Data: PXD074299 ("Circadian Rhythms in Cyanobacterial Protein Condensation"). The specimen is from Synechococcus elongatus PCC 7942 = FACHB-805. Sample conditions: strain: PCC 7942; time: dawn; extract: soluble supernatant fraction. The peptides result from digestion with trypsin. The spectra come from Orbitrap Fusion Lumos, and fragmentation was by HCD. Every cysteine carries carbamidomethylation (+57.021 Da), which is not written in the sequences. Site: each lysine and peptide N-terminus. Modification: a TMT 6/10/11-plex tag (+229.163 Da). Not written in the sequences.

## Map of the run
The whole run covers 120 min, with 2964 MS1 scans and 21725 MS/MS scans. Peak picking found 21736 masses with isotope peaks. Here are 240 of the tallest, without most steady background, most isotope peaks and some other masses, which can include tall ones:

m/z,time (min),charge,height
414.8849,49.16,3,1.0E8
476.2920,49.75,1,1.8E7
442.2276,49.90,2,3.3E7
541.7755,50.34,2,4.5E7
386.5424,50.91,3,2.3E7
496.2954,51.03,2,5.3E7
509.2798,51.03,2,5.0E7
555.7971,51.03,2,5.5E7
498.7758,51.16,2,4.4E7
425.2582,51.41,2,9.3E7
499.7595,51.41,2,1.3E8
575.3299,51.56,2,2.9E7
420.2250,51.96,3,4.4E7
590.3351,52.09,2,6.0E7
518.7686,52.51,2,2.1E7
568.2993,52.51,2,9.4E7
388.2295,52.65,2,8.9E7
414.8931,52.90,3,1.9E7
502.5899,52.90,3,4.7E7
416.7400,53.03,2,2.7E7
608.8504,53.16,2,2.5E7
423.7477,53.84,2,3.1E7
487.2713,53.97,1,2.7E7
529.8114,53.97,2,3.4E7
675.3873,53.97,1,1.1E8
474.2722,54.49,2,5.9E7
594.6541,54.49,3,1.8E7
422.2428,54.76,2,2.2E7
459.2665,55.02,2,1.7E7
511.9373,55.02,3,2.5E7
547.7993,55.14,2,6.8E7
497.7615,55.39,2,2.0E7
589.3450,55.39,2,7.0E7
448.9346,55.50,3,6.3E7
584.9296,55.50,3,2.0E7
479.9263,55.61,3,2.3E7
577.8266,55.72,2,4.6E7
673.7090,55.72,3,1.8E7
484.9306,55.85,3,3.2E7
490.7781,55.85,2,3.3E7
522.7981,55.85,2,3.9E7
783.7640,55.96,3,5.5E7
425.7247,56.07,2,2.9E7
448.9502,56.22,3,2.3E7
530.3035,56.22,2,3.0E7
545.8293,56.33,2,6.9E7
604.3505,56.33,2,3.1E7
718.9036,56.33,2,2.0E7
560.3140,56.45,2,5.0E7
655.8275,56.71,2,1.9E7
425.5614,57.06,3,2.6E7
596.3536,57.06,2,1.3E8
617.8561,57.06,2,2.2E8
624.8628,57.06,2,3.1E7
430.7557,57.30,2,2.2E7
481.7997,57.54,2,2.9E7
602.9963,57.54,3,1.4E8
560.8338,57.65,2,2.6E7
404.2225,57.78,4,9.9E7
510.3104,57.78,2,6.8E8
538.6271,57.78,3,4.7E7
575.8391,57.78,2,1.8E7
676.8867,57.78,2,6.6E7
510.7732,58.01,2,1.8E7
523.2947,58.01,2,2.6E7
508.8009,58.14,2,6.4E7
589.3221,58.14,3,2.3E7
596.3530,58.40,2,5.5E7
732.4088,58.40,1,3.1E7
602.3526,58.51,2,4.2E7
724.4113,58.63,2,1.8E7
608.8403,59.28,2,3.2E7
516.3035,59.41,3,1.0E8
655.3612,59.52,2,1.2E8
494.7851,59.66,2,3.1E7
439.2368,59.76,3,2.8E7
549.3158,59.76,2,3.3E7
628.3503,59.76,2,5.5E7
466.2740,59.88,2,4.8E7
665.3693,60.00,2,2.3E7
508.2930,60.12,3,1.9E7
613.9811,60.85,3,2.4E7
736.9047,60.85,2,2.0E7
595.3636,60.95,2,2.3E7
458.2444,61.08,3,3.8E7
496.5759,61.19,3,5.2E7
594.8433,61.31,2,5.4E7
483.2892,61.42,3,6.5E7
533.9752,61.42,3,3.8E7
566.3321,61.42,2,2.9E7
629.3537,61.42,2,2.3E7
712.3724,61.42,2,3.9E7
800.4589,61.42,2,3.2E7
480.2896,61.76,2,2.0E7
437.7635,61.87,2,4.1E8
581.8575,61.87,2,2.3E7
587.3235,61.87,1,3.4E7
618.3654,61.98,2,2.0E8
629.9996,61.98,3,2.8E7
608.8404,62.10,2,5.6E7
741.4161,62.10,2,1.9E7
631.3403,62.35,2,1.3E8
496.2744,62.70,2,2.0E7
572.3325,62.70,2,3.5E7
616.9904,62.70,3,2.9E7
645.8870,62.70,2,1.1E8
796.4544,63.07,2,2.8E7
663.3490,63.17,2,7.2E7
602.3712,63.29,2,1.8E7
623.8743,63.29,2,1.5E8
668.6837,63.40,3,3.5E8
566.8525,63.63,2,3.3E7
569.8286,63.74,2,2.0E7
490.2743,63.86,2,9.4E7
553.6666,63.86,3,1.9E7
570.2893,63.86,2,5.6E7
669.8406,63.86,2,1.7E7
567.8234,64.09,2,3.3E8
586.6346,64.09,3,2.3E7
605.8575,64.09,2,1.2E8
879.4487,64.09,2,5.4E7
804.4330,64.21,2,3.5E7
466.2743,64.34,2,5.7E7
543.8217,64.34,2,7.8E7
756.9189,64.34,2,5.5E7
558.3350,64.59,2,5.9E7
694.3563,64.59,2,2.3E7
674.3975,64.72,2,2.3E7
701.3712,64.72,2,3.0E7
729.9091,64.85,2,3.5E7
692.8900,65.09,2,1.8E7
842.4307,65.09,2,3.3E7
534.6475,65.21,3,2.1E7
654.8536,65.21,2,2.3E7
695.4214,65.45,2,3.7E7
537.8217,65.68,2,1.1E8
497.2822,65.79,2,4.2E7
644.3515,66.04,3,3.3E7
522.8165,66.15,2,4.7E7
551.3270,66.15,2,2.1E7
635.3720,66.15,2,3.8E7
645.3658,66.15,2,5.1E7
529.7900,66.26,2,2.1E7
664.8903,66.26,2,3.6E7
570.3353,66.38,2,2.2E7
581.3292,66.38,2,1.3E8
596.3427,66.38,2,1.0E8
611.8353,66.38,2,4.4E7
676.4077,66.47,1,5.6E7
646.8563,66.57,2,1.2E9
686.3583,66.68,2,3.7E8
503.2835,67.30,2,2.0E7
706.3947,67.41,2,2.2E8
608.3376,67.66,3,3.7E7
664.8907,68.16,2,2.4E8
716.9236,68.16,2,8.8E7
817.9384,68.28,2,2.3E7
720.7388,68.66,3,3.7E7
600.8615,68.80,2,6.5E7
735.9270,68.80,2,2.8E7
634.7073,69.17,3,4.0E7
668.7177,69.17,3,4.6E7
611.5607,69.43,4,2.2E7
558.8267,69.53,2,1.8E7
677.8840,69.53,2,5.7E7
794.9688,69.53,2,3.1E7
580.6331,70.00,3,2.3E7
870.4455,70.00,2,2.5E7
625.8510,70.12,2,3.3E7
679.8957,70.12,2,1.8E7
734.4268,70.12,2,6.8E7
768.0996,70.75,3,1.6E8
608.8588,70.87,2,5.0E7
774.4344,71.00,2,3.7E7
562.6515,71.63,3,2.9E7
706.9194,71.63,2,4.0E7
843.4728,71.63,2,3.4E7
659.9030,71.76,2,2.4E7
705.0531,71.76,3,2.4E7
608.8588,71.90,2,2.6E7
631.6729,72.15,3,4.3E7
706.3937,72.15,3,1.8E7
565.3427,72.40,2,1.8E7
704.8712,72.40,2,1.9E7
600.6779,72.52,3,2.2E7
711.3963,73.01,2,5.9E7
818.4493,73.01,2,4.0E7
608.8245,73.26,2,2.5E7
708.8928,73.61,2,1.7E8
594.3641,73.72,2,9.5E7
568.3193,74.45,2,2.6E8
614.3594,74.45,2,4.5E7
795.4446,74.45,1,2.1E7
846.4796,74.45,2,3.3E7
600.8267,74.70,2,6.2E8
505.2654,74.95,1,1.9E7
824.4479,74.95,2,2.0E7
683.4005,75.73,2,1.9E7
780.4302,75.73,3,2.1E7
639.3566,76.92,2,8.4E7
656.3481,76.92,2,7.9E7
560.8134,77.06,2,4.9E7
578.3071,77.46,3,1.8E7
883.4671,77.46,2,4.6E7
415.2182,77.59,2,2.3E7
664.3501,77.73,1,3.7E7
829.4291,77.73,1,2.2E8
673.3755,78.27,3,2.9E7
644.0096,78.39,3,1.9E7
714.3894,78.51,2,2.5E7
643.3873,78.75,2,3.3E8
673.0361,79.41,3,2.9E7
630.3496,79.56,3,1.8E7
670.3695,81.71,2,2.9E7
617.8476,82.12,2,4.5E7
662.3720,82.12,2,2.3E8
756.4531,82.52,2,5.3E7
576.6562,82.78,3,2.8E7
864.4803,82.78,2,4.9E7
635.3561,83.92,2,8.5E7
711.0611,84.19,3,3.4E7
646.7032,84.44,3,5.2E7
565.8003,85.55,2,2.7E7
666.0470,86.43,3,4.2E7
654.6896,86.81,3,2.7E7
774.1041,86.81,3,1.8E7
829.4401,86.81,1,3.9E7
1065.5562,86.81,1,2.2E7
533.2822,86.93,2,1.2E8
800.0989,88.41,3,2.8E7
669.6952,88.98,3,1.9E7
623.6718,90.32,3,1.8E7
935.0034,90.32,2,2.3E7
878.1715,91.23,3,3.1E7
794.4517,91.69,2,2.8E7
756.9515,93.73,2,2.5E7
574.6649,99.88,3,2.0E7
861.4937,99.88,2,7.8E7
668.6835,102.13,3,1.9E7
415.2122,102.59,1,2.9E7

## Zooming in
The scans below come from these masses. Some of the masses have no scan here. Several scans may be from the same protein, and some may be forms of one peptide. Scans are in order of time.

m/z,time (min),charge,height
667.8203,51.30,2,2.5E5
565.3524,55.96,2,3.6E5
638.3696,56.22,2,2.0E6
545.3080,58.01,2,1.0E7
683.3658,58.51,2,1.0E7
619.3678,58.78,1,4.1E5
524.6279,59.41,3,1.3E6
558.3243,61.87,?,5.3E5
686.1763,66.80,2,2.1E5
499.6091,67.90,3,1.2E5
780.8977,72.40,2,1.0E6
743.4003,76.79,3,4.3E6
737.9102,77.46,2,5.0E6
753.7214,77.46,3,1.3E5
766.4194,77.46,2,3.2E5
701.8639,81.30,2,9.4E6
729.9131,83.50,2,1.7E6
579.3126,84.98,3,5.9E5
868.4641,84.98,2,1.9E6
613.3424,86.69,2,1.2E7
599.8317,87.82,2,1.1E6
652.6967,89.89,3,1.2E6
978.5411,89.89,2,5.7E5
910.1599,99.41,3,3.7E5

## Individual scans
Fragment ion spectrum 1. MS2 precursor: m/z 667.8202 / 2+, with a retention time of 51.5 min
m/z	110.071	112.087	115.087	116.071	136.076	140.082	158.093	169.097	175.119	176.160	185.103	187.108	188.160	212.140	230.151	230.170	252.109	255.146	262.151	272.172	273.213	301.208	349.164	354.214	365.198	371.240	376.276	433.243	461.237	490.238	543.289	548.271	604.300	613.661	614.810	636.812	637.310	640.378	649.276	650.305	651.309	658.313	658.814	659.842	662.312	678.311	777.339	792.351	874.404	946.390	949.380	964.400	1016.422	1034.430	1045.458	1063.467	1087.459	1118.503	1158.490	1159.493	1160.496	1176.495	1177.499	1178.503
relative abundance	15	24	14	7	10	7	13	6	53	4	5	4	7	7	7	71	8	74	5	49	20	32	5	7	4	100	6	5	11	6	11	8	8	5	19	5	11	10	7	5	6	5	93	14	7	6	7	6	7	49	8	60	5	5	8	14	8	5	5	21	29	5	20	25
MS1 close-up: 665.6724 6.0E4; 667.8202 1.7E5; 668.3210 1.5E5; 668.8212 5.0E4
Marked peaks: none made
Best hit: no reliable match

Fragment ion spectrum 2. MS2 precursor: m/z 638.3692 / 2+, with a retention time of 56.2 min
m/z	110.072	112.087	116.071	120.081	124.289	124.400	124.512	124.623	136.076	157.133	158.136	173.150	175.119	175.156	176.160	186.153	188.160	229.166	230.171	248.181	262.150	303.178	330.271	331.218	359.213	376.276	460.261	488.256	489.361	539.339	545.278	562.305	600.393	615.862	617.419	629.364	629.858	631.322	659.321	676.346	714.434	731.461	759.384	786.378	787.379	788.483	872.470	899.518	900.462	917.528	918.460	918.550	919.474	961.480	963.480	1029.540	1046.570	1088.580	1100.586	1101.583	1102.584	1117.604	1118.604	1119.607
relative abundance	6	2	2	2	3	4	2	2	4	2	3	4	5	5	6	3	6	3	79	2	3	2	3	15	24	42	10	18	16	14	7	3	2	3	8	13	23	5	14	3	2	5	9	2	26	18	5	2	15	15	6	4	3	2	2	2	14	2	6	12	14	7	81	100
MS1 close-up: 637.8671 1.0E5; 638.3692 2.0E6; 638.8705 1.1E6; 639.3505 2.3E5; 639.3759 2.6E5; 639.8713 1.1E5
Marked peaks: 376.28 -> y1+ +K | 489.36 -> y2+ +L | 617.42 -> y3+ +Q | 731.46 -> y4+ +N | 788.48 -> y5+ +G | 917.53 -> y6+ +E | 359.21 -> b1+ +E | 488.26 -> b2+ +E | 545.28 -> b3+ +G | 659.32 -> b4+ +N | 787.38 -> b5+ +Q | 900.46 -> b6+ +L | 600.39 -> y3-NH3+ | 714.43 -> y4-NH3+ | 899.52 -> y6-H2O+ | 331.22 -> a1+ | 460.26 -> a2+ | 631.32 -> a4+ | 759.38 -> a5+ | 872.47 -> a6+ | 629.36 -> prec-H2O++ | 629.86 -> prec-NH3++ | 230.17 -> whole tag
Best hit: EEGNQLK (very high)
Source protein: Serine--tRNA ligase (serS, Q8GMR7)

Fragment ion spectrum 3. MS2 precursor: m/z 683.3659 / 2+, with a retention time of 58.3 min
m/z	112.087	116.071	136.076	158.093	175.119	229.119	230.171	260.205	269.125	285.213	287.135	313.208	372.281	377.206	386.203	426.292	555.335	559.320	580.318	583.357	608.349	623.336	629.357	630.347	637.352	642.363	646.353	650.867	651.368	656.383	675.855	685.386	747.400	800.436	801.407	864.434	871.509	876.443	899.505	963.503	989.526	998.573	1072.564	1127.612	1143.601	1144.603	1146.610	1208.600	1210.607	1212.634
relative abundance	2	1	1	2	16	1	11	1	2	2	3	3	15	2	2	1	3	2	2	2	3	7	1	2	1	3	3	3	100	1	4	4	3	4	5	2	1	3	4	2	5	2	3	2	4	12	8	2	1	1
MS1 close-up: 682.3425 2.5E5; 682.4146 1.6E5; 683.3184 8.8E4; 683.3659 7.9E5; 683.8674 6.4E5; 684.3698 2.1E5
Marked peaks: 175.12 -> y1+ +R | 559.32 -> y5+ | 646.35 -> y6+ +S | 747.40 -> y7+ +T | 876.44 -> y8+ +E | 989.53 -> y9+ +I | 377.21 -> b1+ +M[Oxidation] | 864.43 -> b6+ | 963.50 -> b7+ +V | 158.09 -> y1-NH3+ | 287.14 -> y2-NH3+ | 386.20 -> y3-NH3+ | 426.29 -> b2-CH4SO+ | 555.34 -> b3-CH4SO+ | 656.38 -> b4-CH4SO+ | 800.44 -> b6-CH4SO+ | 899.51 -> b7-CH4SO+ | 998.57 -> b8-CH4SO+ | 1127.61 -> b9-CH4SO+ | 651.37 -> prec-CH4SO++ | 112.09 -> immonium R-NH3 | 230.17 -> whole tag
Best hit: M[Oxidation]IETSGVVER (very high)
Source protein: Translation initiation factor IF-1 (SEB0016, Q935Y0)

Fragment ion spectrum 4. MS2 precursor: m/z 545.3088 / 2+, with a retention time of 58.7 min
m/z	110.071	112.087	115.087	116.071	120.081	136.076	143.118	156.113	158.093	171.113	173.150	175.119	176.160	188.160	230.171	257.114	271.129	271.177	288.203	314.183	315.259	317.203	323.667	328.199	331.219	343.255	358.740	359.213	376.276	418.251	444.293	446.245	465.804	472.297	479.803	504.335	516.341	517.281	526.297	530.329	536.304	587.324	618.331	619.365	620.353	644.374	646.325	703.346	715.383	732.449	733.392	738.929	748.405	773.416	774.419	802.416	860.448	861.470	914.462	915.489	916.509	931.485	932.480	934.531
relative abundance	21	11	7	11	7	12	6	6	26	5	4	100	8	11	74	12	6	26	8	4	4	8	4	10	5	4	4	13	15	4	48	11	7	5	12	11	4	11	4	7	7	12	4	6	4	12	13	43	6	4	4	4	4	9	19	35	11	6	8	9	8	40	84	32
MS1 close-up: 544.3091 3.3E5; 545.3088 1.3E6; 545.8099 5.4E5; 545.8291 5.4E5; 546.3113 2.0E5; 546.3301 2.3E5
Marked peaks: 175.12 -> y1+ +R | 288.20 -> y2+ +L | 444.29 -> y4+ +GV | 644.37 -> y6+ +AE | 773.42 -> y7+ +E | 317.20 -> b1+ +S | 446.25 -> b2+ +E | 517.28 -> b3+ +A | 646.33 -> b4+ +E | 703.35 -> b5+ +G | 802.42 -> b6+ +V | 158.09 -> y1-NH3+ | 271.18 -> y2-NH3+ | 418.25 -> a2+ | 618.33 -> a4+ | 774.42 -> a6+ | 536.30 -> prec-H2O++ | 112.09 -> immonium R-NH3 | 230.17 -> whole tag
Best hit: SEAEGVLR (very high)
Source protein: Heat shock protein Hsp20 (Synpcc7942_2401, Q31KI8)

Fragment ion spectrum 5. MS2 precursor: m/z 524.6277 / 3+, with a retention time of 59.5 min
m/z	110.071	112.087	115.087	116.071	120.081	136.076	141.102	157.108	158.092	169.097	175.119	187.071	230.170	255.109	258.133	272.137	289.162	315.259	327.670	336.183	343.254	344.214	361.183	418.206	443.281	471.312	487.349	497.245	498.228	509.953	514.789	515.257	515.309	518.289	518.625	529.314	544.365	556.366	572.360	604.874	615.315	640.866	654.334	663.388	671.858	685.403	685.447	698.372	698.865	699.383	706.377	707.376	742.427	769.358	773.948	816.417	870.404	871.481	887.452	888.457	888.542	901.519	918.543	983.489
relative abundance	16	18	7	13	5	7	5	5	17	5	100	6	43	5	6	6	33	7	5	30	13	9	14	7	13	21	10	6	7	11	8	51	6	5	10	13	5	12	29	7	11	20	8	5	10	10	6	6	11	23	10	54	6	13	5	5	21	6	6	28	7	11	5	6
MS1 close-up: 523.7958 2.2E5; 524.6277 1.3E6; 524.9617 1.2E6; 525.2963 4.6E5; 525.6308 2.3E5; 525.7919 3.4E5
Marked peaks: 175.12 -> y1+ +R | 418.21 -> y4+ +AGD | 515.26 -> y5+ +P | 258.13 -> y5++ | 336.18 -> y6++ +R | 615.32 -> y11++ | 343.25 -> b1+ +L | 471.31 -> b2+ +Q | 572.36 -> b3+ +T | 685.45 -> b4+ +I | 901.52 -> b6+ +TD | 529.31 -> b7++ +R | 699.38 -> b11++ | 157.11 -> y1-H2O+ | 158.09 -> y1-NH3+ | 272.14 -> y2-H2O+ | 497.25 -> y5-H2O+ | 498.23 -> y5-NH3+ | 654.33 -> y6-NH3+ | 327.67 -> y6-NH3++ | 769.36 -> y7-NH3+ | 870.40 -> y8-NH3+ | 983.49 -> y9-NH3+ | 315.26 -> a1+ | 544.37 -> a3+ | 518.63 -> prec-H2O+++ | 141.10 -> internal-PA-CO | 169.10 -> internal-PA | 112.09 -> immonium R-NH3 | 230.17 -> whole tag
Best hit: LQTITDRPAGDR (very high)
Source protein: Glycosyltransferase RgtA/B/C/D-like domain-containing protein (Synpcc7942_0809, Q31Q28)

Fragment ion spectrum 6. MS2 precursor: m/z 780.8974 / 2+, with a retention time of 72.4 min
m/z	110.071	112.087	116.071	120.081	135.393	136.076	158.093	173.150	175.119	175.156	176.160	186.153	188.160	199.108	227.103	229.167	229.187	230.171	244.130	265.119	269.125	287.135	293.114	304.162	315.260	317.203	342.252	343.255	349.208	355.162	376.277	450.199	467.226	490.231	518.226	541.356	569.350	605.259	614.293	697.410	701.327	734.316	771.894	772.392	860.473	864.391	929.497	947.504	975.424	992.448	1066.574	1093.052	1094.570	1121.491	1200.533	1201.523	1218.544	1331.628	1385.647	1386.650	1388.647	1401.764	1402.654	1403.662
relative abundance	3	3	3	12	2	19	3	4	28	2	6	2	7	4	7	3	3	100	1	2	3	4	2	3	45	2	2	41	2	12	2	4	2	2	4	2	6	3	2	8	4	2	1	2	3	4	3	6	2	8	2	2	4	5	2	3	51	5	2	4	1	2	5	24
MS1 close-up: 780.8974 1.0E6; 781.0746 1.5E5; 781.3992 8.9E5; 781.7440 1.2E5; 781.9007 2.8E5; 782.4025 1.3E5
Marked peaks: 175.12 -> y1+ +R | 304.16 -> y2+ +E | 467.23 -> y3+ +Y | 614.29 -> y4+ +F | 701.33 -> y5+ +S | 864.39 -> y6+ +Y | 992.45 -> y7+ +Q | 1121.49 -> y8+ +E | 1218.54 -> y9+ +P | 343.26 -> b1+ +L | 569.35 -> b3+ +PE | 697.41 -> b4+ +Q | 860.47 -> b5+ +Y | 947.50 -> b6+ +S | 1094.57 -> b7+ +F | 158.09 -> y1-NH3+ | 287.14 -> y2-NH3+ | 450.20 -> y3-NH3+ | 975.42 -> y7-NH3+ | 1200.53 -> y9-H2O+ | 1201.52 -> y9-NH3+ | 929.50 -> b6-H2O+ | 315.26 -> a1+ | 541.36 -> a3+ | 1066.57 -> a7+ | 771.89 -> prec-H2O++ | 772.39 -> prec-NH3++ | 199.11 -> internal-PE-CO | 227.10 -> internal-PE | 265.12 -> internal-YE-CO | 293.11 -> internal-YE | 355.16 -> internal-PEQ | 518.23 -> internal-PEQY | 605.26 -> internal-PEQYS | 112.09 -> immonium R-NH3 | 120.08 -> immonium F | 136.08 -> immonium Y | 230.17 -> whole tag
Best hit: LPEQYSFYER (very high)
Source protein: Circadian input-output histidine kinase CikA (cikA, Q9KHI5)

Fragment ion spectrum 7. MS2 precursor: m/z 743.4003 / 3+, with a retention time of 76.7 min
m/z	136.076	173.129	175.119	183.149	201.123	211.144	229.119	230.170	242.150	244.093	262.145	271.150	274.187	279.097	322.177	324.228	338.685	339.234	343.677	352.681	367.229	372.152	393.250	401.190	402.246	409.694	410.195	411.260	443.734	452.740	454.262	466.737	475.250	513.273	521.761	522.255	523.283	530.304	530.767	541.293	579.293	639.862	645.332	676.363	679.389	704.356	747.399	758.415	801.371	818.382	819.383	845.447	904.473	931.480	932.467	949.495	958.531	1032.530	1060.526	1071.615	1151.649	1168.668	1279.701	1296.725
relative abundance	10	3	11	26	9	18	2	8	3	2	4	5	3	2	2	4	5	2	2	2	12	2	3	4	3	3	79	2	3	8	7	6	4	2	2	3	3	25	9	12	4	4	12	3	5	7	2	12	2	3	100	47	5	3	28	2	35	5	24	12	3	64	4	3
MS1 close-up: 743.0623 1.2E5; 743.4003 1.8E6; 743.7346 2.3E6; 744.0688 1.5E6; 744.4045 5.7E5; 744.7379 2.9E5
Marked peaks: 175.12 -> y1+ +R | 274.19 -> y2+ +V | 402.25 -> y3+ +Q | 530.30 -> y4+ +Q | 645.33 -> y5+ +D | 758.42 -> y6+ +L | 845.45 -> y7+ +S | 958.53 -> y8+ +L | 1071.62 -> y9+ +L | 1168.67 -> y10+ +P | 1296.73 -> y11+ +Q | 931.48 -> y16++ | 367.23 -> b1+ +H | 454.26 -> b2+ +S | 541.29 -> b3+ +S | 271.15 -> b3++ | 704.36 -> b4+ +Y | 352.68 -> b4++ | 819.38 -> b5+ +D | 410.20 -> b5++ | 932.47 -> b6+ +I | 466.74 -> b6++ | 1060.53 -> b7+ +Q | 530.77 -> b7++ | 579.29 -> b8++ +P | 513.27 -> y4-NH3+ | 1151.65 -> y10-NH3+ | 1279.70 -> y11-NH3+ | 639.86 -> y11-H2O++ | 523.28 -> b3-H2O+ | 262.15 -> b3-H2O++ | 343.68 -> b4-H2O++ | 801.37 -> b5-H2O+ | 401.19 -> b5-H2O++ | 521.76 -> b7-H2O++ | 522.26 -> b7-NH3++ | 339.23 -> a1+ | 676.36 -> a4+ | 904.47 -> a6+ | 1032.53 -> a7+ | 173.13 -> internal-LS-CO | 183.15 -> internal-PL-CO | 201.12 -> internal-LS | 211.14 -> internal-PL | 229.12 -> internal-DI | 242.15 -> internal-IQ | 244.09 -> internal-DQ | 279.10 -> internal-YD | 324.23 -> internal-PLL | 372.15 -> internal-DQQ | 411.26 -> internal-PLLS | 136.08 -> immonium Y | 230.17 -> whole tag
Best hit: HSSYDIQPLLSLDQQVR (very high)
Source protein: Serine--tRNA ligase (serS, Q8GMR7)

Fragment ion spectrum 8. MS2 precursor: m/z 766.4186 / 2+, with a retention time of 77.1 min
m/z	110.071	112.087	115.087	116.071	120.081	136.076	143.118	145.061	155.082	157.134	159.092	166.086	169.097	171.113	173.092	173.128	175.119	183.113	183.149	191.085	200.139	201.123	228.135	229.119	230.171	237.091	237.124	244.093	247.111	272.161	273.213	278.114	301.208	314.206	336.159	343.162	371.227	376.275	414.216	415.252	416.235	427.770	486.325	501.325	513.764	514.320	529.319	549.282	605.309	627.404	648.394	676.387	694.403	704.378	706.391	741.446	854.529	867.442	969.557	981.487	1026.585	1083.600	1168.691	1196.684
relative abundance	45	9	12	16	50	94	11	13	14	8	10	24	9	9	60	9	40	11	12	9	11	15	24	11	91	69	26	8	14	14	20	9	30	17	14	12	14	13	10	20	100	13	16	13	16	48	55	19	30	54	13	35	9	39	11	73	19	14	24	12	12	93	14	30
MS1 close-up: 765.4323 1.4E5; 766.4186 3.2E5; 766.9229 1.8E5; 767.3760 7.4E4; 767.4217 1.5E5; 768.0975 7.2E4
Marked peaks: 237.09 -> y2+ +M[Oxidation]A | 336.16 -> y3+ +V | 415.25 -> b2+ +GQ | 514.32 -> b3+ +V | 627.40 -> b4+ +I | 741.45 -> b5+ +N | 854.53 -> b6+ +I | 969.56 -> b7+ +D | 1026.59 -> b8+ +G | 1083.60 -> b9+ +G | 1196.68 -> b10+ +L | 173.09 -> y2-CH4SO+ | 272.16 -> y3-CH4SO+ | 486.33 -> a3+ | 1168.69 -> a10+ | 228.14 -> internal-GGL | 343.16 -> internal-NID | 230.17 -> whole tag
Best hit: GQVINIDGGLVM[Oxidation]A (very high)
Source protein: 3-oxoacyl-[acyl-carrier-protein] reductase (Synpcc7942_0684, Q31QF3)

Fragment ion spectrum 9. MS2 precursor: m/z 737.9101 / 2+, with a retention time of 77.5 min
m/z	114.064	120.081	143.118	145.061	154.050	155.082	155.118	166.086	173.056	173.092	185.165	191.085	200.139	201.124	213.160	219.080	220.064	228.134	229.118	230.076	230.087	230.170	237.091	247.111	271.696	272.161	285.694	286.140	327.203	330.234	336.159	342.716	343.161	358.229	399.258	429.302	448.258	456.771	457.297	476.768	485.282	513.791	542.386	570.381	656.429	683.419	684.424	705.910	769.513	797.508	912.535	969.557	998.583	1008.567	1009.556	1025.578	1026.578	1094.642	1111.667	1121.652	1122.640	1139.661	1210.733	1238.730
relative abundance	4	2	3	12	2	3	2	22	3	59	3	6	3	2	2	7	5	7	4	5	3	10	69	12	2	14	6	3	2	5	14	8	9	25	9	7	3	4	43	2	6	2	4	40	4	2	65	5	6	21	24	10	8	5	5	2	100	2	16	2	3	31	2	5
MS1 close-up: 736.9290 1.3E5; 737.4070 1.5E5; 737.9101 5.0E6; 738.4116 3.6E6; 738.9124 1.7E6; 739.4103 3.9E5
Compared with scan 8, the neutral mass is about 57.02 Da lighter. The two peak together, so the shorter may have broken off the longer in the ion source. The peaks in common include scan 8's y2+ and y3+. Shifted by that mass: scan 8's b2+ to 358.23 (b1+ here), b3+ to 457.30 (b2+ here), b4+ to 570.38 (b3+ here), b5+ to 684.42 (b4+ here), b6+ to 797.51 (b5+ here).
Marked peaks: 237.09 -> y2+ +M[Oxidation]A | 336.16 -> y3+ +V | 358.23 -> b1+ +Q | 457.30 -> b2+ +V | 570.38 -> b3+ +I | 684.42 -> b4+ +N | 797.51 -> b5+ +I | 912.54 -> b6+ +D | 969.56 -> b7+ +G | 1026.58 -> b8+ +G | 1139.66 -> b9+ +L | 1238.73 -> b10+ +V | 173.09 -> y2-CH4SO+ | 219.08 -> y2-H2O+ | 272.16 -> y3-CH4SO+ | 1008.57 -> b8-H2O+ | 1009.56 -> b8-NH3+ | 1121.65 -> b9-H2O+ | 1122.64 -> b9-NH3+ | 330.23 -> a1+ | 429.30 -> a2+ | 542.39 -> a3+ | 656.43 -> a4+ | 769.51 -> a5+ | 998.58 -> a8+ | 1111.67 -> a9+ | 1210.73 -> a10+ | 705.91 -> prec-CH4SO++ | 145.06 -> internal-DG-CO | 173.06 -> internal-DG | 185.17 -> internal-VI-CO | 200.14 -> internal-IN-CO | 201.12 -> internal-ID-CO | 213.16 -> internal-VI | 228.13 -> internal-IN | 229.12 -> internal-ID | 230.08 -> internal-DGG | 247.11 -> internal-VM[Oxidation] | 286.14 -> internal-IDG | 327.20 -> internal-VIN | 343.16 -> internal-NID | 230.17 -> whole tag
Best hit: QVINIDGGLVM[Oxidation]A (very high)
Source protein: 3-oxoacyl-[acyl-carrier-protein] reductase (Synpcc7942_0684, Q31QF3)

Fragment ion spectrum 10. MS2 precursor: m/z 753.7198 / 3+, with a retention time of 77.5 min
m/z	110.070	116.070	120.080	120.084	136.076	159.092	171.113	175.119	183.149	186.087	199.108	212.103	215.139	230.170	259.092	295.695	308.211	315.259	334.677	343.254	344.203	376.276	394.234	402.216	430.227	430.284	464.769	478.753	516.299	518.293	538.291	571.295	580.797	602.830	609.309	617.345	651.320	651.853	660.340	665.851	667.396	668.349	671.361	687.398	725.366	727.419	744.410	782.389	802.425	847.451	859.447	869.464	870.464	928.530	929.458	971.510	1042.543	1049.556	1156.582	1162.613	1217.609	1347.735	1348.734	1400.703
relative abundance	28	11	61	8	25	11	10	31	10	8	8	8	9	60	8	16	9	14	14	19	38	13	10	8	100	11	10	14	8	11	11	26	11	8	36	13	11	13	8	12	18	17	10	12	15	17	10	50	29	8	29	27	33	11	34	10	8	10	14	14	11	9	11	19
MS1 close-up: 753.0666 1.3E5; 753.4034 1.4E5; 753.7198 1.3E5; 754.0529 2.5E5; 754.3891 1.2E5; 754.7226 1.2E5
Marked peaks: 175.12 -> y1+ +R | 571.30 -> y6+ | 668.35 -> y7+ +P | 334.68 -> y7++ | 725.37 -> y8+ +G | 782.39 -> y9+ +G | 929.46 -> y10+ +F | 1042.54 -> y11+ +L | 1156.58 -> y13+ +GG | 1400.70 -> y15+ +PF | 687.40 -> b4+ | 344.20 -> b4++ | 859.45 -> b6+ +GD | 430.23 -> b6++ | 478.75 -> b7++ +P | 580.80 -> b9++ +FG | 1217.61 -> b10+ +G | 609.31 -> b10++ | 665.85 -> b11++ +L | 651.32 -> y7-NH3+ | 171.11 -> internal-GL | 186.09 -> internal-AGG | 212.10 -> internal-GGP | 120.08 -> immonium F | 230.17 -> whole tag
Best hit: RVSN[Deamidated]GDPFGGLFGGPPAGGNR (high)
Source protein: PDZ/DHR/GLGF (Synpcc7942_1101, Q31P88)

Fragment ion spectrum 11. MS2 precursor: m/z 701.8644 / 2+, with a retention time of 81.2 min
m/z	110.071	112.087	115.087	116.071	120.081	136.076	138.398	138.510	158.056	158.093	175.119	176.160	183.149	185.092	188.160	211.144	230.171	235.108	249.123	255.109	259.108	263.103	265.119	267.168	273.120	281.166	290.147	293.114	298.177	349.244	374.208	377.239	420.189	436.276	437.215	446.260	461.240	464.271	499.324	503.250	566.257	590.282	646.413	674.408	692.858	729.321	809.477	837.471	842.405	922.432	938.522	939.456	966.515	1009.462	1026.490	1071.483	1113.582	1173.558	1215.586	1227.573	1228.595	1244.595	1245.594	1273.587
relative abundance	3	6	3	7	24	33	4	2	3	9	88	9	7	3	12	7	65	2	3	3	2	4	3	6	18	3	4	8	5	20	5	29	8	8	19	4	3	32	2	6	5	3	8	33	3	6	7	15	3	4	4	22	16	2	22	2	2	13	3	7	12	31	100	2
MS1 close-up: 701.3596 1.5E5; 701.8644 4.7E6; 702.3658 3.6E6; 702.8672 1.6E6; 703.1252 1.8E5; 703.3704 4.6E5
Marked peaks: 175.12 -> y1+ +R | 290.15 -> y2+ +D | 437.22 -> y3+ +F | 566.26 -> y4+ +E | 729.32 -> y5+ +Y | 842.41 -> y6+ +L | 939.46 -> y7+ +P | 1026.49 -> y8+ +S | 377.24 -> b1+ +F | 464.27 -> b2+ +S | 674.41 -> b4+ +PL | 837.47 -> b5+ +Y | 966.52 -> b6+ +E | 1113.58 -> b7+ +F | 158.09 -> y1-NH3+ | 273.12 -> y2-NH3+ | 420.19 -> y3-NH3+ | 922.43 -> y7-NH3+ | 1009.46 -> y8-NH3+ | 446.26 -> b2-H2O+ | 349.24 -> a1+ | 436.28 -> a2+ | 646.41 -> a4+ | 809.48 -> a5+ | 938.52 -> a6+ | 692.86 -> prec-H2O++ | 183.15 -> internal-PL-CO | 185.09 -> internal-SP | 211.14 -> internal-PL | 235.11 -> internal-FD-CO | 263.10 -> internal-FD | 265.12 -> internal-YE-CO | 293.11 -> internal-YE | 298.18 -> internal-SPL | 374.21 -> internal-PLY | 461.24 -> internal-SPLY | 503.25 -> internal-PLYE | 112.09 -> immonium R-NH3 | 120.08 -> immonium F | 136.08 -> immonium Y | 230.17 -> whole tag
Best hit: FSPLYEFDR (very high)
Source protein: Heat shock protein Hsp20 (Synpcc7942_2401, Q31KI8)

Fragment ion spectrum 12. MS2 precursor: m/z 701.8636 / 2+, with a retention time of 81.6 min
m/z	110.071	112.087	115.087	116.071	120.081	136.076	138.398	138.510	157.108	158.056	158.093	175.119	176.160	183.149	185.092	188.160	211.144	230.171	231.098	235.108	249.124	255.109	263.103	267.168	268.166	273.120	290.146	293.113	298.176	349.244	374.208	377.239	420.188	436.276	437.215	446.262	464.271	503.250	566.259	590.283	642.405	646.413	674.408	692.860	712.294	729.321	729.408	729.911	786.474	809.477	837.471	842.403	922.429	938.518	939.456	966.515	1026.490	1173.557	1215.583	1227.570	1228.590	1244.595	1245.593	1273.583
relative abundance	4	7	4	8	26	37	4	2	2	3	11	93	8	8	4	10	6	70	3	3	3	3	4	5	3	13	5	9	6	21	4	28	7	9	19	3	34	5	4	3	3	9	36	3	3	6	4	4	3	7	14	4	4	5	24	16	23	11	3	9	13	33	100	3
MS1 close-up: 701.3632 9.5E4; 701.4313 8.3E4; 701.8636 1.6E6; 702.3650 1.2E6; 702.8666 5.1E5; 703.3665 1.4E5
Same precursor as scan 11 and at about the same time. Shared peaks include that scan's y1+, y2+, y3+, y4+, y5+, y6+, y7+ and y8+.
Marked peaks: 175.12 -> y1+ +R | 290.15 -> y2+ +D | 437.22 -> y3+ +F | 566.26 -> y4+ +E | 729.32 -> y5+ +Y | 842.40 -> y6+ +L | 939.46 -> y7+ +P | 1026.49 -> y8+ +S | 377.24 -> b1+ +F | 464.27 -> b2+ +S | 674.41 -> b4+ +PL | 837.47 -> b5+ +Y | 966.52 -> b6+ +E | 157.11 -> y1-H2O+ | 158.09 -> y1-NH3+ | 273.12 -> y2-NH3+ | 420.19 -> y3-NH3+ | 712.29 -> y5-NH3+ | 922.43 -> y7-NH3+ | 446.26 -> b2-H2O+ | 349.24 -> a1+ | 436.28 -> a2+ | 646.41 -> a4+ | 809.48 -> a5+ | 938.52 -> a6+ | 692.86 -> prec-H2O++ | 183.15 -> internal-PL-CO | 185.09 -> internal-SP | 211.14 -> internal-PL | 235.11 -> internal-FD-CO | 263.10 -> internal-FD | 293.11 -> internal-YE | 298.18 -> internal-SPL | 374.21 -> internal-PLY | 503.25 -> internal-PLYE | 112.09 -> immonium R-NH3 | 120.08 -> immonium F | 136.08 -> immonium Y | 230.17 -> whole tag
Best hit: FSPLYEFDR (very high)
Source protein: Heat shock protein Hsp20 (Synpcc7942_2401, Q31KI8)

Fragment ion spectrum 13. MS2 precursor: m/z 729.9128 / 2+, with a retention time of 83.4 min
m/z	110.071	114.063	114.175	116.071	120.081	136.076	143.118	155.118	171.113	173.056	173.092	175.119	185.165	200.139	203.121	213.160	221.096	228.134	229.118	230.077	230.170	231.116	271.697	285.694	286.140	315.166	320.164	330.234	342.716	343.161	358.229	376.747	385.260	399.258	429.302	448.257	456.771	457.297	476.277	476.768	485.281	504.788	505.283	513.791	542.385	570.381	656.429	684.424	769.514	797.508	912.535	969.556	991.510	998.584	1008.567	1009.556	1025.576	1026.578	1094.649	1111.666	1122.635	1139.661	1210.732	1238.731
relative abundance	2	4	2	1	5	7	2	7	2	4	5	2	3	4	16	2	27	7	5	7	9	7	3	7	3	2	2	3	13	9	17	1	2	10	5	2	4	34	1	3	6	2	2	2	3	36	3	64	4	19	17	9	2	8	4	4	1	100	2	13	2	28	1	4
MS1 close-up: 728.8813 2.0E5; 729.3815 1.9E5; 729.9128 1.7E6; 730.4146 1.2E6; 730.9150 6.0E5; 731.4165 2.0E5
Relative to scan 9, the neutral mass is about 15.99 Da lighter. The peaks in common include scan 9's b3+, b4+, b5+, b6+, b7+, b8+, b9+ and b10+. Shifted by that mass: scan 9's y2+ to 221.10, y3+ to 320.16.
Marked peaks: 221.10 -> y2+ +MA | 320.16 -> y3+ +V | 358.23 -> b1+ +Q | 457.30 -> b2+ +V | 570.38 -> b3+ +I | 684.42 -> b4+ +N | 797.51 -> b5+ +I | 912.54 -> b6+ +D | 969.56 -> b7+ +G | 1026.58 -> b8+ +G | 1139.66 -> b9+ +L | 1238.73 -> b10+ +V | 1008.57 -> b8-H2O+ | 1009.56 -> b8-NH3+ | 1122.64 -> b9-NH3+ | 330.23 -> a1+ | 429.30 -> a2+ | 542.39 -> a3+ | 656.43 -> a4+ | 769.51 -> a5+ | 998.58 -> a8+ | 1111.67 -> a9+ | 1210.73 -> a10+ | 143.12 -> internal-GL-CO | 171.11 -> internal-GL | 173.06 -> internal-DG | 185.17 -> internal-VI-CO | 200.14 -> internal-IN-CO | 203.12 -> internal-VM-CO | 213.16 -> internal-VI | 228.13 -> internal-IN | 229.12 -> internal-ID | 230.08 -> internal-DGG | 231.12 -> internal-VM | 286.14 -> internal-IDG | 343.16 -> internal-NID | 230.17 -> whole tag
Best hit: QVINIDGGLVMA (very high)
Source protein: 3-oxoacyl-[acyl-carrier-protein] reductase (Synpcc7942_0684, Q31QF3)

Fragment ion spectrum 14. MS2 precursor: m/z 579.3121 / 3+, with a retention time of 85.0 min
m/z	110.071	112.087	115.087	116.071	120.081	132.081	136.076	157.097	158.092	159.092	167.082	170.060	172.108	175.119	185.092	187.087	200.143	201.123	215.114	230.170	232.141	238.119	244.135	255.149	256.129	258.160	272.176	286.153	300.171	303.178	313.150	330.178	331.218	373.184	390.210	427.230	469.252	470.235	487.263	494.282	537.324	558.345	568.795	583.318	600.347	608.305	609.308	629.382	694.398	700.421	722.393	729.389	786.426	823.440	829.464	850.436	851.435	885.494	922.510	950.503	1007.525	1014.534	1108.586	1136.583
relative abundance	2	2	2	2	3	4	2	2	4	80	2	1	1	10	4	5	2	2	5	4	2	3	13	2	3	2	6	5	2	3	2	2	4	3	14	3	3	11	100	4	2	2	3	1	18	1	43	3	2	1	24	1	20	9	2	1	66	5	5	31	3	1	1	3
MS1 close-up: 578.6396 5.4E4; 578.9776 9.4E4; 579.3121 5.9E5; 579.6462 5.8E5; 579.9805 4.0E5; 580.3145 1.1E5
Marked peaks: 175.12 -> y1+ +R | 232.14 -> y2+ +G | 303.18 -> y3+ +A | 390.21 -> y4+ +S | 487.26 -> y5+ +P | 244.14 -> y5++ | 600.35 -> y6+ +L | 786.43 -> y7+ +W | 885.49 -> y8+ +V | 1014.53 -> y9+ +E | 331.22 -> b1+ +T | 494.28 -> b2+ +Y | 609.31 -> b3+ +D | 722.39 -> b4+ +I | 851.44 -> b5+ +E | 950.50 -> b6+ +V | 1136.58 -> b7+ +W | 158.09 -> y1-NH3+ | 215.11 -> y2-NH3+ | 286.15 -> y3-NH3+ | 373.18 -> y4-NH3+ | 469.25 -> y5-H2O+ | 470.24 -> y5-NH3+ | 583.32 -> y6-NH3+ | 694.40 -> a4+ | 823.44 -> a5+ | 922.51 -> a6+ | 1108.59 -> a7+ | 157.10 -> internal-PS-CO | 167.08 -> internal-PS-H2O | 185.09 -> internal-PS | 238.12 -> internal-PSA-H2O | 256.13 -> internal-PSA | 272.18 -> internal-WL-CO | 300.17 -> internal-WL | 313.15 -> internal-PSAG | 112.09 -> immonium R-NH3 | 136.08 -> immonium Y | 159.09 -> immonium W | 230.17 -> whole tag
Best hit: TYDIEVWLPSAGR (very high)
Source protein: Serine--tRNA ligase (serS, Q8GMR7)

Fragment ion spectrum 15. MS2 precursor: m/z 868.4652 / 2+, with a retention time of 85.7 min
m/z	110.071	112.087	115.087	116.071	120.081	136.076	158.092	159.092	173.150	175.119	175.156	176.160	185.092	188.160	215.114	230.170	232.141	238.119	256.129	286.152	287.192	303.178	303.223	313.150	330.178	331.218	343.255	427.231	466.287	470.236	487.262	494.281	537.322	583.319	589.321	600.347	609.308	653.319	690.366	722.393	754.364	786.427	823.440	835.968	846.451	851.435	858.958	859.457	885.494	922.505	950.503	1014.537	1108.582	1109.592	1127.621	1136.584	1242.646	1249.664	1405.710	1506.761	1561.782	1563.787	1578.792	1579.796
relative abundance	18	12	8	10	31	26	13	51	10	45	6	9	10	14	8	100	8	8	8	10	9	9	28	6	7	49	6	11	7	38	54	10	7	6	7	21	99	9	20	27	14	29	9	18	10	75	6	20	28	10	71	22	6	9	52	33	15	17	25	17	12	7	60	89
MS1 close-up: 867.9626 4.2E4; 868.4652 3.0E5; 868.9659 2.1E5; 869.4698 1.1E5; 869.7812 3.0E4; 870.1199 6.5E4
Same neutral mass as scan 14, in a different charge state. The peaks in common include scan 14's y1+, y2+, y3+, y5+, y6+, y7+, y8+ and y9+.
Marked peaks: 175.12 -> y1+ +R | 232.14 -> y2+ +G | 303.18 -> y3+ +A | 487.26 -> y5+ +PS | 600.35 -> y6+ +L | 786.43 -> y7+ +W | 885.49 -> y8+ +V | 1014.54 -> y9+ +E | 1127.62 -> y10+ +I | 1242.65 -> y11+ +D | 1405.71 -> y12+ +Y | 331.22 -> b1+ +T | 494.28 -> b2+ +Y | 609.31 -> b3+ +D | 722.39 -> b4+ +I | 851.44 -> b5+ +E | 950.50 -> b6+ +V | 1136.58 -> b7+ +W | 1249.66 -> b8+ +L | 158.09 -> y1-NH3+ | 215.11 -> y2-NH3+ | 286.15 -> y3-NH3+ | 470.24 -> y5-NH3+ | 583.32 -> y6-NH3+ | 303.22 -> a1+ | 466.29 -> a2+ | 823.44 -> a5+ | 922.51 -> a6+ | 1108.58 -> a7+ | 859.46 -> prec-H2O++ | 185.09 -> internal-PS | 238.12 -> internal-PSA-H2O | 256.13 -> internal-PSA | 313.15 -> internal-PSAG | 112.09 -> immonium R-NH3 | 136.08 -> immonium Y | 159.09 -> immonium W | 230.17 -> whole tag
Best hit: TYDIEVWLPSAGR (very high)
Source protein: Serine--tRNA ligase (serS, Q8GMR7)

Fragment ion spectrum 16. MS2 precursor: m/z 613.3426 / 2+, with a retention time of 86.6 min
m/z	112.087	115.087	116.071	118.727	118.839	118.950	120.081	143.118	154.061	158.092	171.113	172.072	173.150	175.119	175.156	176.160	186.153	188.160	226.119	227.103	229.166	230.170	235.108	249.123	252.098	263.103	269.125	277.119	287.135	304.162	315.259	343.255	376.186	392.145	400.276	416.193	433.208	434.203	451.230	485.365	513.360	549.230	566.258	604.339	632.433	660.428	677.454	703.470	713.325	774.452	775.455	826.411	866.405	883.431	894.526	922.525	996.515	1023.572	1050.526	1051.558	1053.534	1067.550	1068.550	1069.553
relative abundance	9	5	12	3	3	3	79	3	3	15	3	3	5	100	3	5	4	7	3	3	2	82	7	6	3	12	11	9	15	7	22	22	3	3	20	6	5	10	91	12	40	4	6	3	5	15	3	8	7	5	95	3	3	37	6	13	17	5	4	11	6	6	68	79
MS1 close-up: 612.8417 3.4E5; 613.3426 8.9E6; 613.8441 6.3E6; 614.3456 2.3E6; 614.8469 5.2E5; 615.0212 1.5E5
Marked peaks: 175.12 -> y1+ +R | 304.16 -> y2+ +E | 451.23 -> y3+ +F | 566.26 -> y4+ +D | 713.33 -> y5+ +F | 826.41 -> y6+ +L | 883.43 -> y7+ +G | 343.26 -> b1+ +L | 400.28 -> b2+ +G | 513.36 -> b3+ +L | 660.43 -> b4+ +F | 775.46 -> b5+ +D | 922.53 -> b6+ +F | 1051.56 -> b7+ +E | 158.09 -> y1-NH3+ | 287.14 -> y2-NH3+ | 434.20 -> y3-NH3+ | 549.23 -> y4-NH3+ | 866.41 -> y7-NH3+ | 315.26 -> a1+ | 485.37 -> a3+ | 632.43 -> a4+ | 894.53 -> a6+ | 1023.57 -> a7+ | 604.34 -> prec-H2O++ | 143.12 -> internal-GL-CO | 171.11 -> internal-GL | 235.11 -> internal-FD-CO | 249.12 -> internal-FE-CO | 263.10 -> internal-FD | 277.12 -> internal-FE | 376.19 -> internal-LFD | 392.15 -> internal-DFE | 433.21 -> internal-GLFD | 112.09 -> immonium R-NH3 | 120.08 -> immonium F | 230.17 -> whole tag
Best hit: LGLFDFER (very high)
Source protein: Serine--tRNA ligase (serS, Q8GMR7)

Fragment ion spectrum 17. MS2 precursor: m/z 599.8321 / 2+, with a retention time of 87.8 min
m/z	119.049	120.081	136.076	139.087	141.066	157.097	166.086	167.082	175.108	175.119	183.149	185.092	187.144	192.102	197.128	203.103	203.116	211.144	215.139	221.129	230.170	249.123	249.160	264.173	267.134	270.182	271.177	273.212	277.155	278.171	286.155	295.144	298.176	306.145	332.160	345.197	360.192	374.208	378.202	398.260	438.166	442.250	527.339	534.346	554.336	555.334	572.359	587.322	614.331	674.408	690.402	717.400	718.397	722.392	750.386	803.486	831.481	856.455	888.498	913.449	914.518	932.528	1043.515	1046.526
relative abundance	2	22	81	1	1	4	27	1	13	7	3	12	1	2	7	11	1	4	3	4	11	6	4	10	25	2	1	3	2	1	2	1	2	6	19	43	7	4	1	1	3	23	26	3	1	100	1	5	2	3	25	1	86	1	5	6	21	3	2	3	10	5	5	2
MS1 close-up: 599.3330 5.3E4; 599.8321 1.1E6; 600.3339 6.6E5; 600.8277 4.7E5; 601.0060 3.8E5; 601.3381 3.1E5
Marked peaks: 166.09 -> y1+ +F | 267.13 -> y2+ +T | 345.20 -> b1+ +D | 442.25 -> b2+ +P | 555.33 -> b3+ +I | 718.40 -> b4+ +Y | 831.48 -> b5+ +L | 932.53 -> b6+ +T | 249.12 -> y2-H2O+ | 914.52 -> b6-H2O+ | 527.34 -> a3+ | 690.40 -> a4+ | 803.49 -> a5+ | 175.11 -> internal-TT-CO | 183.15 -> internal-PI-CO | 185.09 -> internal-TT-H2O | 187.14 -> internal-LT-CO | 197.13 -> internal-LT-H2O | 203.10 -> internal-TT | 211.14 -> internal-PI | 215.14 -> internal-LT | 249.16 -> internal-IY-CO | 277.16 -> internal-IY | 360.19 -> internal-YLT-H2O | 374.21 -> internal-PIY | 378.20 -> internal-YLT | 120.08 -> immonium F | 136.08 -> immonium Y | 230.17 -> whole tag
Best hit: DPIYLTTF (very high)
Source protein: 3-octaprenyl-4hydroxybenzoate decarboxylase (Synpcc7942_2588, Q31K01)

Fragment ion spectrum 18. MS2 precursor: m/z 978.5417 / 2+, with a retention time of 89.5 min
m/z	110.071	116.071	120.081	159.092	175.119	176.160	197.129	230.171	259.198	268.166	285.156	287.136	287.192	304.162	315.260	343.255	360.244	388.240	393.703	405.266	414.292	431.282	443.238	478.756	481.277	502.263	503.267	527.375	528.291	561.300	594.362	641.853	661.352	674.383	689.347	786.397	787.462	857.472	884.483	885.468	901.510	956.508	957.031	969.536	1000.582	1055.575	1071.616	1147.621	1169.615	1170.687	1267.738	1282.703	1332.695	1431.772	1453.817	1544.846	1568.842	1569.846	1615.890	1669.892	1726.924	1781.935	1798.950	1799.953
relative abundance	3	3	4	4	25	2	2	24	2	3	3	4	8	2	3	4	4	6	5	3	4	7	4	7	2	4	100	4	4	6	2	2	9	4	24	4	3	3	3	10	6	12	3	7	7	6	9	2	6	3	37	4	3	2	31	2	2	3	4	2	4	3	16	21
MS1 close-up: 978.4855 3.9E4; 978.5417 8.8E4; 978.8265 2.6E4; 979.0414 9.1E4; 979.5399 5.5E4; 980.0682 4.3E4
Marked peaks: 175.12 -> y1+ +R | 304.16 -> y2+ +E | 561.30 -> y5+ +GTV | 674.38 -> y6+ +L | 787.46 -> y7+ +L | 901.51 -> y8+ +N | 1000.58 -> y9+ +V | 1071.62 -> y10+ +A | 1170.69 -> y11+ +V | 1267.74 -> y12+ +P | 1453.82 -> y13+ +W | 1568.84 -> y14+ +D | 1669.89 -> y15+ +T | 287.19 -> b1+ +G | 388.24 -> b2+ +T | 503.27 -> b3+ +D | 689.35 -> b4+ +W | 786.40 -> b5+ +P | 885.47 -> b6+ +V | 956.51 -> b7+ +A | 1055.58 -> b8+ +V | 1169.62 -> b9+ +N | 1282.70 -> b10+ +L | 287.14 -> y2-NH3+ | 884.48 -> y8-NH3+ | 259.20 -> a1+ | 360.24 -> a2+ | 661.35 -> a4+ | 857.47 -> a6+ | 969.54 -> prec-H2O++ | 197.13 -> internal-PV | 268.17 -> internal-PVA | 285.16 -> internal-AVN | 481.28 -> internal-PVAVN | 594.36 -> internal-PVAVNL | 159.09 -> immonium W | 230.17 -> whole tag | 1569.85 -> y14+ isotope
Best hit: GTDWPVAVNLLGTVER (very high)
Source protein: 3-octaprenyl-4hydroxybenzoate decarboxylase (Synpcc7942_2588, Q31K01)

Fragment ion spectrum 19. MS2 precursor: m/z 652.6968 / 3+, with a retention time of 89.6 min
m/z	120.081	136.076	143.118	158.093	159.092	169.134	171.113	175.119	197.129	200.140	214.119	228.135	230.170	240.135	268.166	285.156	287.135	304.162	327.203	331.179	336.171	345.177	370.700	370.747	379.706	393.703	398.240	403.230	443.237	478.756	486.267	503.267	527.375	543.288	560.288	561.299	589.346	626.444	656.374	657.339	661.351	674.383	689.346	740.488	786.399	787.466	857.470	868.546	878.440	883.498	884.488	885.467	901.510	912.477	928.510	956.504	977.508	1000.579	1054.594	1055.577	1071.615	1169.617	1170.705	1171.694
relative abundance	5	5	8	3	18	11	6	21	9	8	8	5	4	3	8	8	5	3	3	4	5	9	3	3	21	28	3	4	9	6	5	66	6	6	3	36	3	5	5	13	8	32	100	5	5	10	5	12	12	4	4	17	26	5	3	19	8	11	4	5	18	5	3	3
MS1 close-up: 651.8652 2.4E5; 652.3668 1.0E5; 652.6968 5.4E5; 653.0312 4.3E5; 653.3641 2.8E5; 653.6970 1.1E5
Same neutral mass as scan 18, in a different charge state and at about the same time. The peaks in common include that scan's y1+, y2+, y5+, y6+, y7+, y8+, y9+ and y10+.
Marked peaks: 175.12 -> y1+ +R | 304.16 -> y2+ +E | 403.23 -> y3+ +V | 561.30 -> y5+ +GT | 674.38 -> y6+ +L | 787.47 -> y7+ +L | 901.51 -> y8+ +N | 1000.58 -> y9+ +V | 1071.62 -> y10+ +A | 503.27 -> b3+ +GTD | 689.35 -> b4+ +W | 786.40 -> b5+ +P | 885.47 -> b6+ +V | 956.50 -> b7+ +A | 1055.58 -> b8+ +V | 1169.62 -> b9+ +N | 158.09 -> y1-NH3+ | 287.14 -> y2-NH3+ | 486.27 -> y4-H2O+ | 543.29 -> y5-H2O+ | 656.37 -> y6-H2O+ | 883.50 -> y8-H2O+ | 884.49 -> y8-NH3+ | 1054.59 -> y10-NH3+ | 661.35 -> a4+ | 857.47 -> a6+ | 928.51 -> a7+ | 143.12 -> internal-VA-CO | 169.13 -> internal-PV-CO | 171.11 -> internal-VA | 197.13 -> internal-PV | 200.14 -> internal-NL-CO | 214.12 -> internal-VN | 228.14 -> internal-NL | 268.17 -> internal-PVA | 285.16 -> internal-AVN | 327.20 -> internal-VNL | 398.24 -> internal-AVNL | 159.09 -> immonium W | 230.17 -> whole tag
Best hit: GTDWPVAVNLLGTVER (very high)
Source protein: 3-octaprenyl-4hydroxybenzoate decarboxylase (Synpcc7942_2588, Q31K01)

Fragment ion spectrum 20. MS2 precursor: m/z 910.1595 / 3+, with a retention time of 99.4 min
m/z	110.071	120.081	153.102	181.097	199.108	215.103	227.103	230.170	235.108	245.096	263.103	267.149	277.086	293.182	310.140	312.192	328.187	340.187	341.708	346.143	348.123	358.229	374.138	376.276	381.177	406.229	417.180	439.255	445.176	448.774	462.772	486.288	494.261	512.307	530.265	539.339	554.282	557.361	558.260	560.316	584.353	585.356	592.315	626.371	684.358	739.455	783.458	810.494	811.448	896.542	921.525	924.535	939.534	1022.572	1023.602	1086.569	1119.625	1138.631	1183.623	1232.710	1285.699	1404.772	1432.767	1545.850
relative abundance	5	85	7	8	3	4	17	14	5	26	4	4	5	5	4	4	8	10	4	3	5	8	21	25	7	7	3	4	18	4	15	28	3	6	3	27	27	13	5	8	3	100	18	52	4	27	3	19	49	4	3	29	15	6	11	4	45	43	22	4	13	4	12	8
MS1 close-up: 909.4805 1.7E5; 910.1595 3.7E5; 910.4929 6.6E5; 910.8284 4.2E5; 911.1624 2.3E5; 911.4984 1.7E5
Marked peaks: 376.28 -> y1+ +K | 539.34 -> y2+ +Y | 626.37 -> y3+ +S | 739.46 -> y4+ +L | 810.49 -> y5+ +A | 939.53 -> y6+ +E | 1086.57 -> y7+ +M[Oxidation] | 1183.62 -> y8+ +P | 592.32 -> y8++ | 358.23 -> b1+ +Q | 486.29 -> b2+ +Q | 585.36 -> b3+ +V | 811.45 -> b5+ +PE | 924.54 -> b6+ +I | 1023.60 -> b7+ +V | 1138.63 -> b8+ +D | 1285.70 -> b9+ +F | 1432.77 -> b10+ +F | 1545.85 -> b11+ +L | 921.53 -> y6-H2O+ | 1022.57 -> y7-CH4SO+ | 1119.63 -> y8-CH4SO+ | 560.32 -> y8-CH4SO++ | 1232.71 -> y9-CH4SO+ | 557.36 -> a3+ | 783.46 -> a5+ | 896.54 -> a6+ | 1404.77 -> a10+ | 199.11 -> internal-PE-CO | 215.10 -> internal-VD | 227.10 -> internal-PE | 235.11 -> internal-DF-CO | 245.10 -> internal-PM[Oxidation] | 263.10 -> internal-DF | 277.09 -> internal-M[Oxidation]E | 328.19 -> internal-IVD | 340.19 -> internal-PEI | 348.12 -> internal-M[Oxidation]EA | 374.14 -> internal-PM[Oxidation]E | 439.26 -> internal-VPEI | 445.18 -> internal-PM[Oxidation]EA | 554.28 -> internal-PEIVD | 558.26 -> internal-PM[Oxidation]EAL | 120.08 -> immonium F | 230.17 -> whole tag
Best hit: QQVPEIVDFFLPM[Oxidation]EALSYK (very high)
Source protein: 3-octaprenyl-4hydroxybenzoate decarboxylase (Synpcc7942_2588, Q31K01)

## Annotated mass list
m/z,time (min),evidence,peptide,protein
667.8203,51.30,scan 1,unassigned,-
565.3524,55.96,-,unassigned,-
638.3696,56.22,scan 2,EEGNQLK,serS
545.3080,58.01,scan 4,SEAEGVLR,Heat shock protein Hsp20 (Q31KI8)
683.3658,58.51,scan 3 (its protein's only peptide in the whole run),M[Oxidation]IETSGVVER,Translation initiation factor IF-1 (Q935Y0) (rests on one peptide)
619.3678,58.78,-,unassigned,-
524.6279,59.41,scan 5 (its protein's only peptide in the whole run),LQTITDRPAGDR,Glycosyltransferase RgtA/B/C/D-like domain-containing protein (Q31Q28) (rests on one peptide)
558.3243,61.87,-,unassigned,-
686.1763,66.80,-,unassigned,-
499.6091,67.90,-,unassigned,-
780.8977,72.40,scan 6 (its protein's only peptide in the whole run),LPEQYSFYER,cikA (rests on one peptide)
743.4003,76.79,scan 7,HSSYDIQPLLSLDQQVR,serS
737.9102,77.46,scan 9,QVINIDGGLVM[Oxidation]A,3-oxoacyl-[acyl-carrier-protein] reductase (Q31QF3)
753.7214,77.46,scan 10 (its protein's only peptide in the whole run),RVSN[Deamidated]GDPFGGLFGGPPAGGNR,PDZ/DHR/GLGF (Q31P88) (rests on one peptide)
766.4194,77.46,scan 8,GQVINIDGGLVM[Oxidation]A,3-oxoacyl-[acyl-carrier-protein] reductase (Q31QF3)
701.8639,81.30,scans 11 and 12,FSPLYEFDR,Heat shock protein Hsp20 (Q31KI8)
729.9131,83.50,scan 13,QVINIDGGLVMA,3-oxoacyl-[acyl-carrier-protein] reductase (Q31QF3)
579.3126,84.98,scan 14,TYDIEVWLPSAGR,serS
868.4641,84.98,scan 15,TYDIEVWLPSAGR,serS
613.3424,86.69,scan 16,LGLFDFER,serS
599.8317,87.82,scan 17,DPIYLTTF,3-octaprenyl-4hydroxybenzoate decarboxylase (Q31K01)
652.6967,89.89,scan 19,GTDWPVAVNLLGTVER,3-octaprenyl-4hydroxybenzoate decarboxylase (Q31K01)
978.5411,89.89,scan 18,GTDWPVAVNLLGTVER,3-octaprenyl-4hydroxybenzoate decarboxylase (Q31K01)
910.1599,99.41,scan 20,QQVPEIVDFFLPM[Oxidation]EALSYK,3-octaprenyl-4hydroxybenzoate decarboxylase (Q31K01)

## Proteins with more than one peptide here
- Scans 2, 7, 14, 15 and 16: 4 peptides of Serine--tRNA ligase (serS, Q8GMR7). These scans cover residues 22-38, 78-84, 151-158 and 337-349 of its 428 residues.
- Scans 4, 11 and 12: 2 peptides of Heat shock protein Hsp20 (Synpcc7942_2401, Q31KI8). These scans cover residues 6-14 and 90-97 of its 163 residues.
- Scans 8, 9 and 13: 2 peptides of 3-oxoacyl-[acyl-carrier-protein] reductase (Synpcc7942_0684, Q31QF3). These scans cover residues 237-249 of its 249 residues.
- Scans 17, 18, 19 and 20: 3 peptides of 3-octaprenyl-4hydroxybenzoate decarboxylase (Synpcc7942_2588, Q31K01). These scans cover residues 53-68, 308-315 and 340-358 of its 506 residues.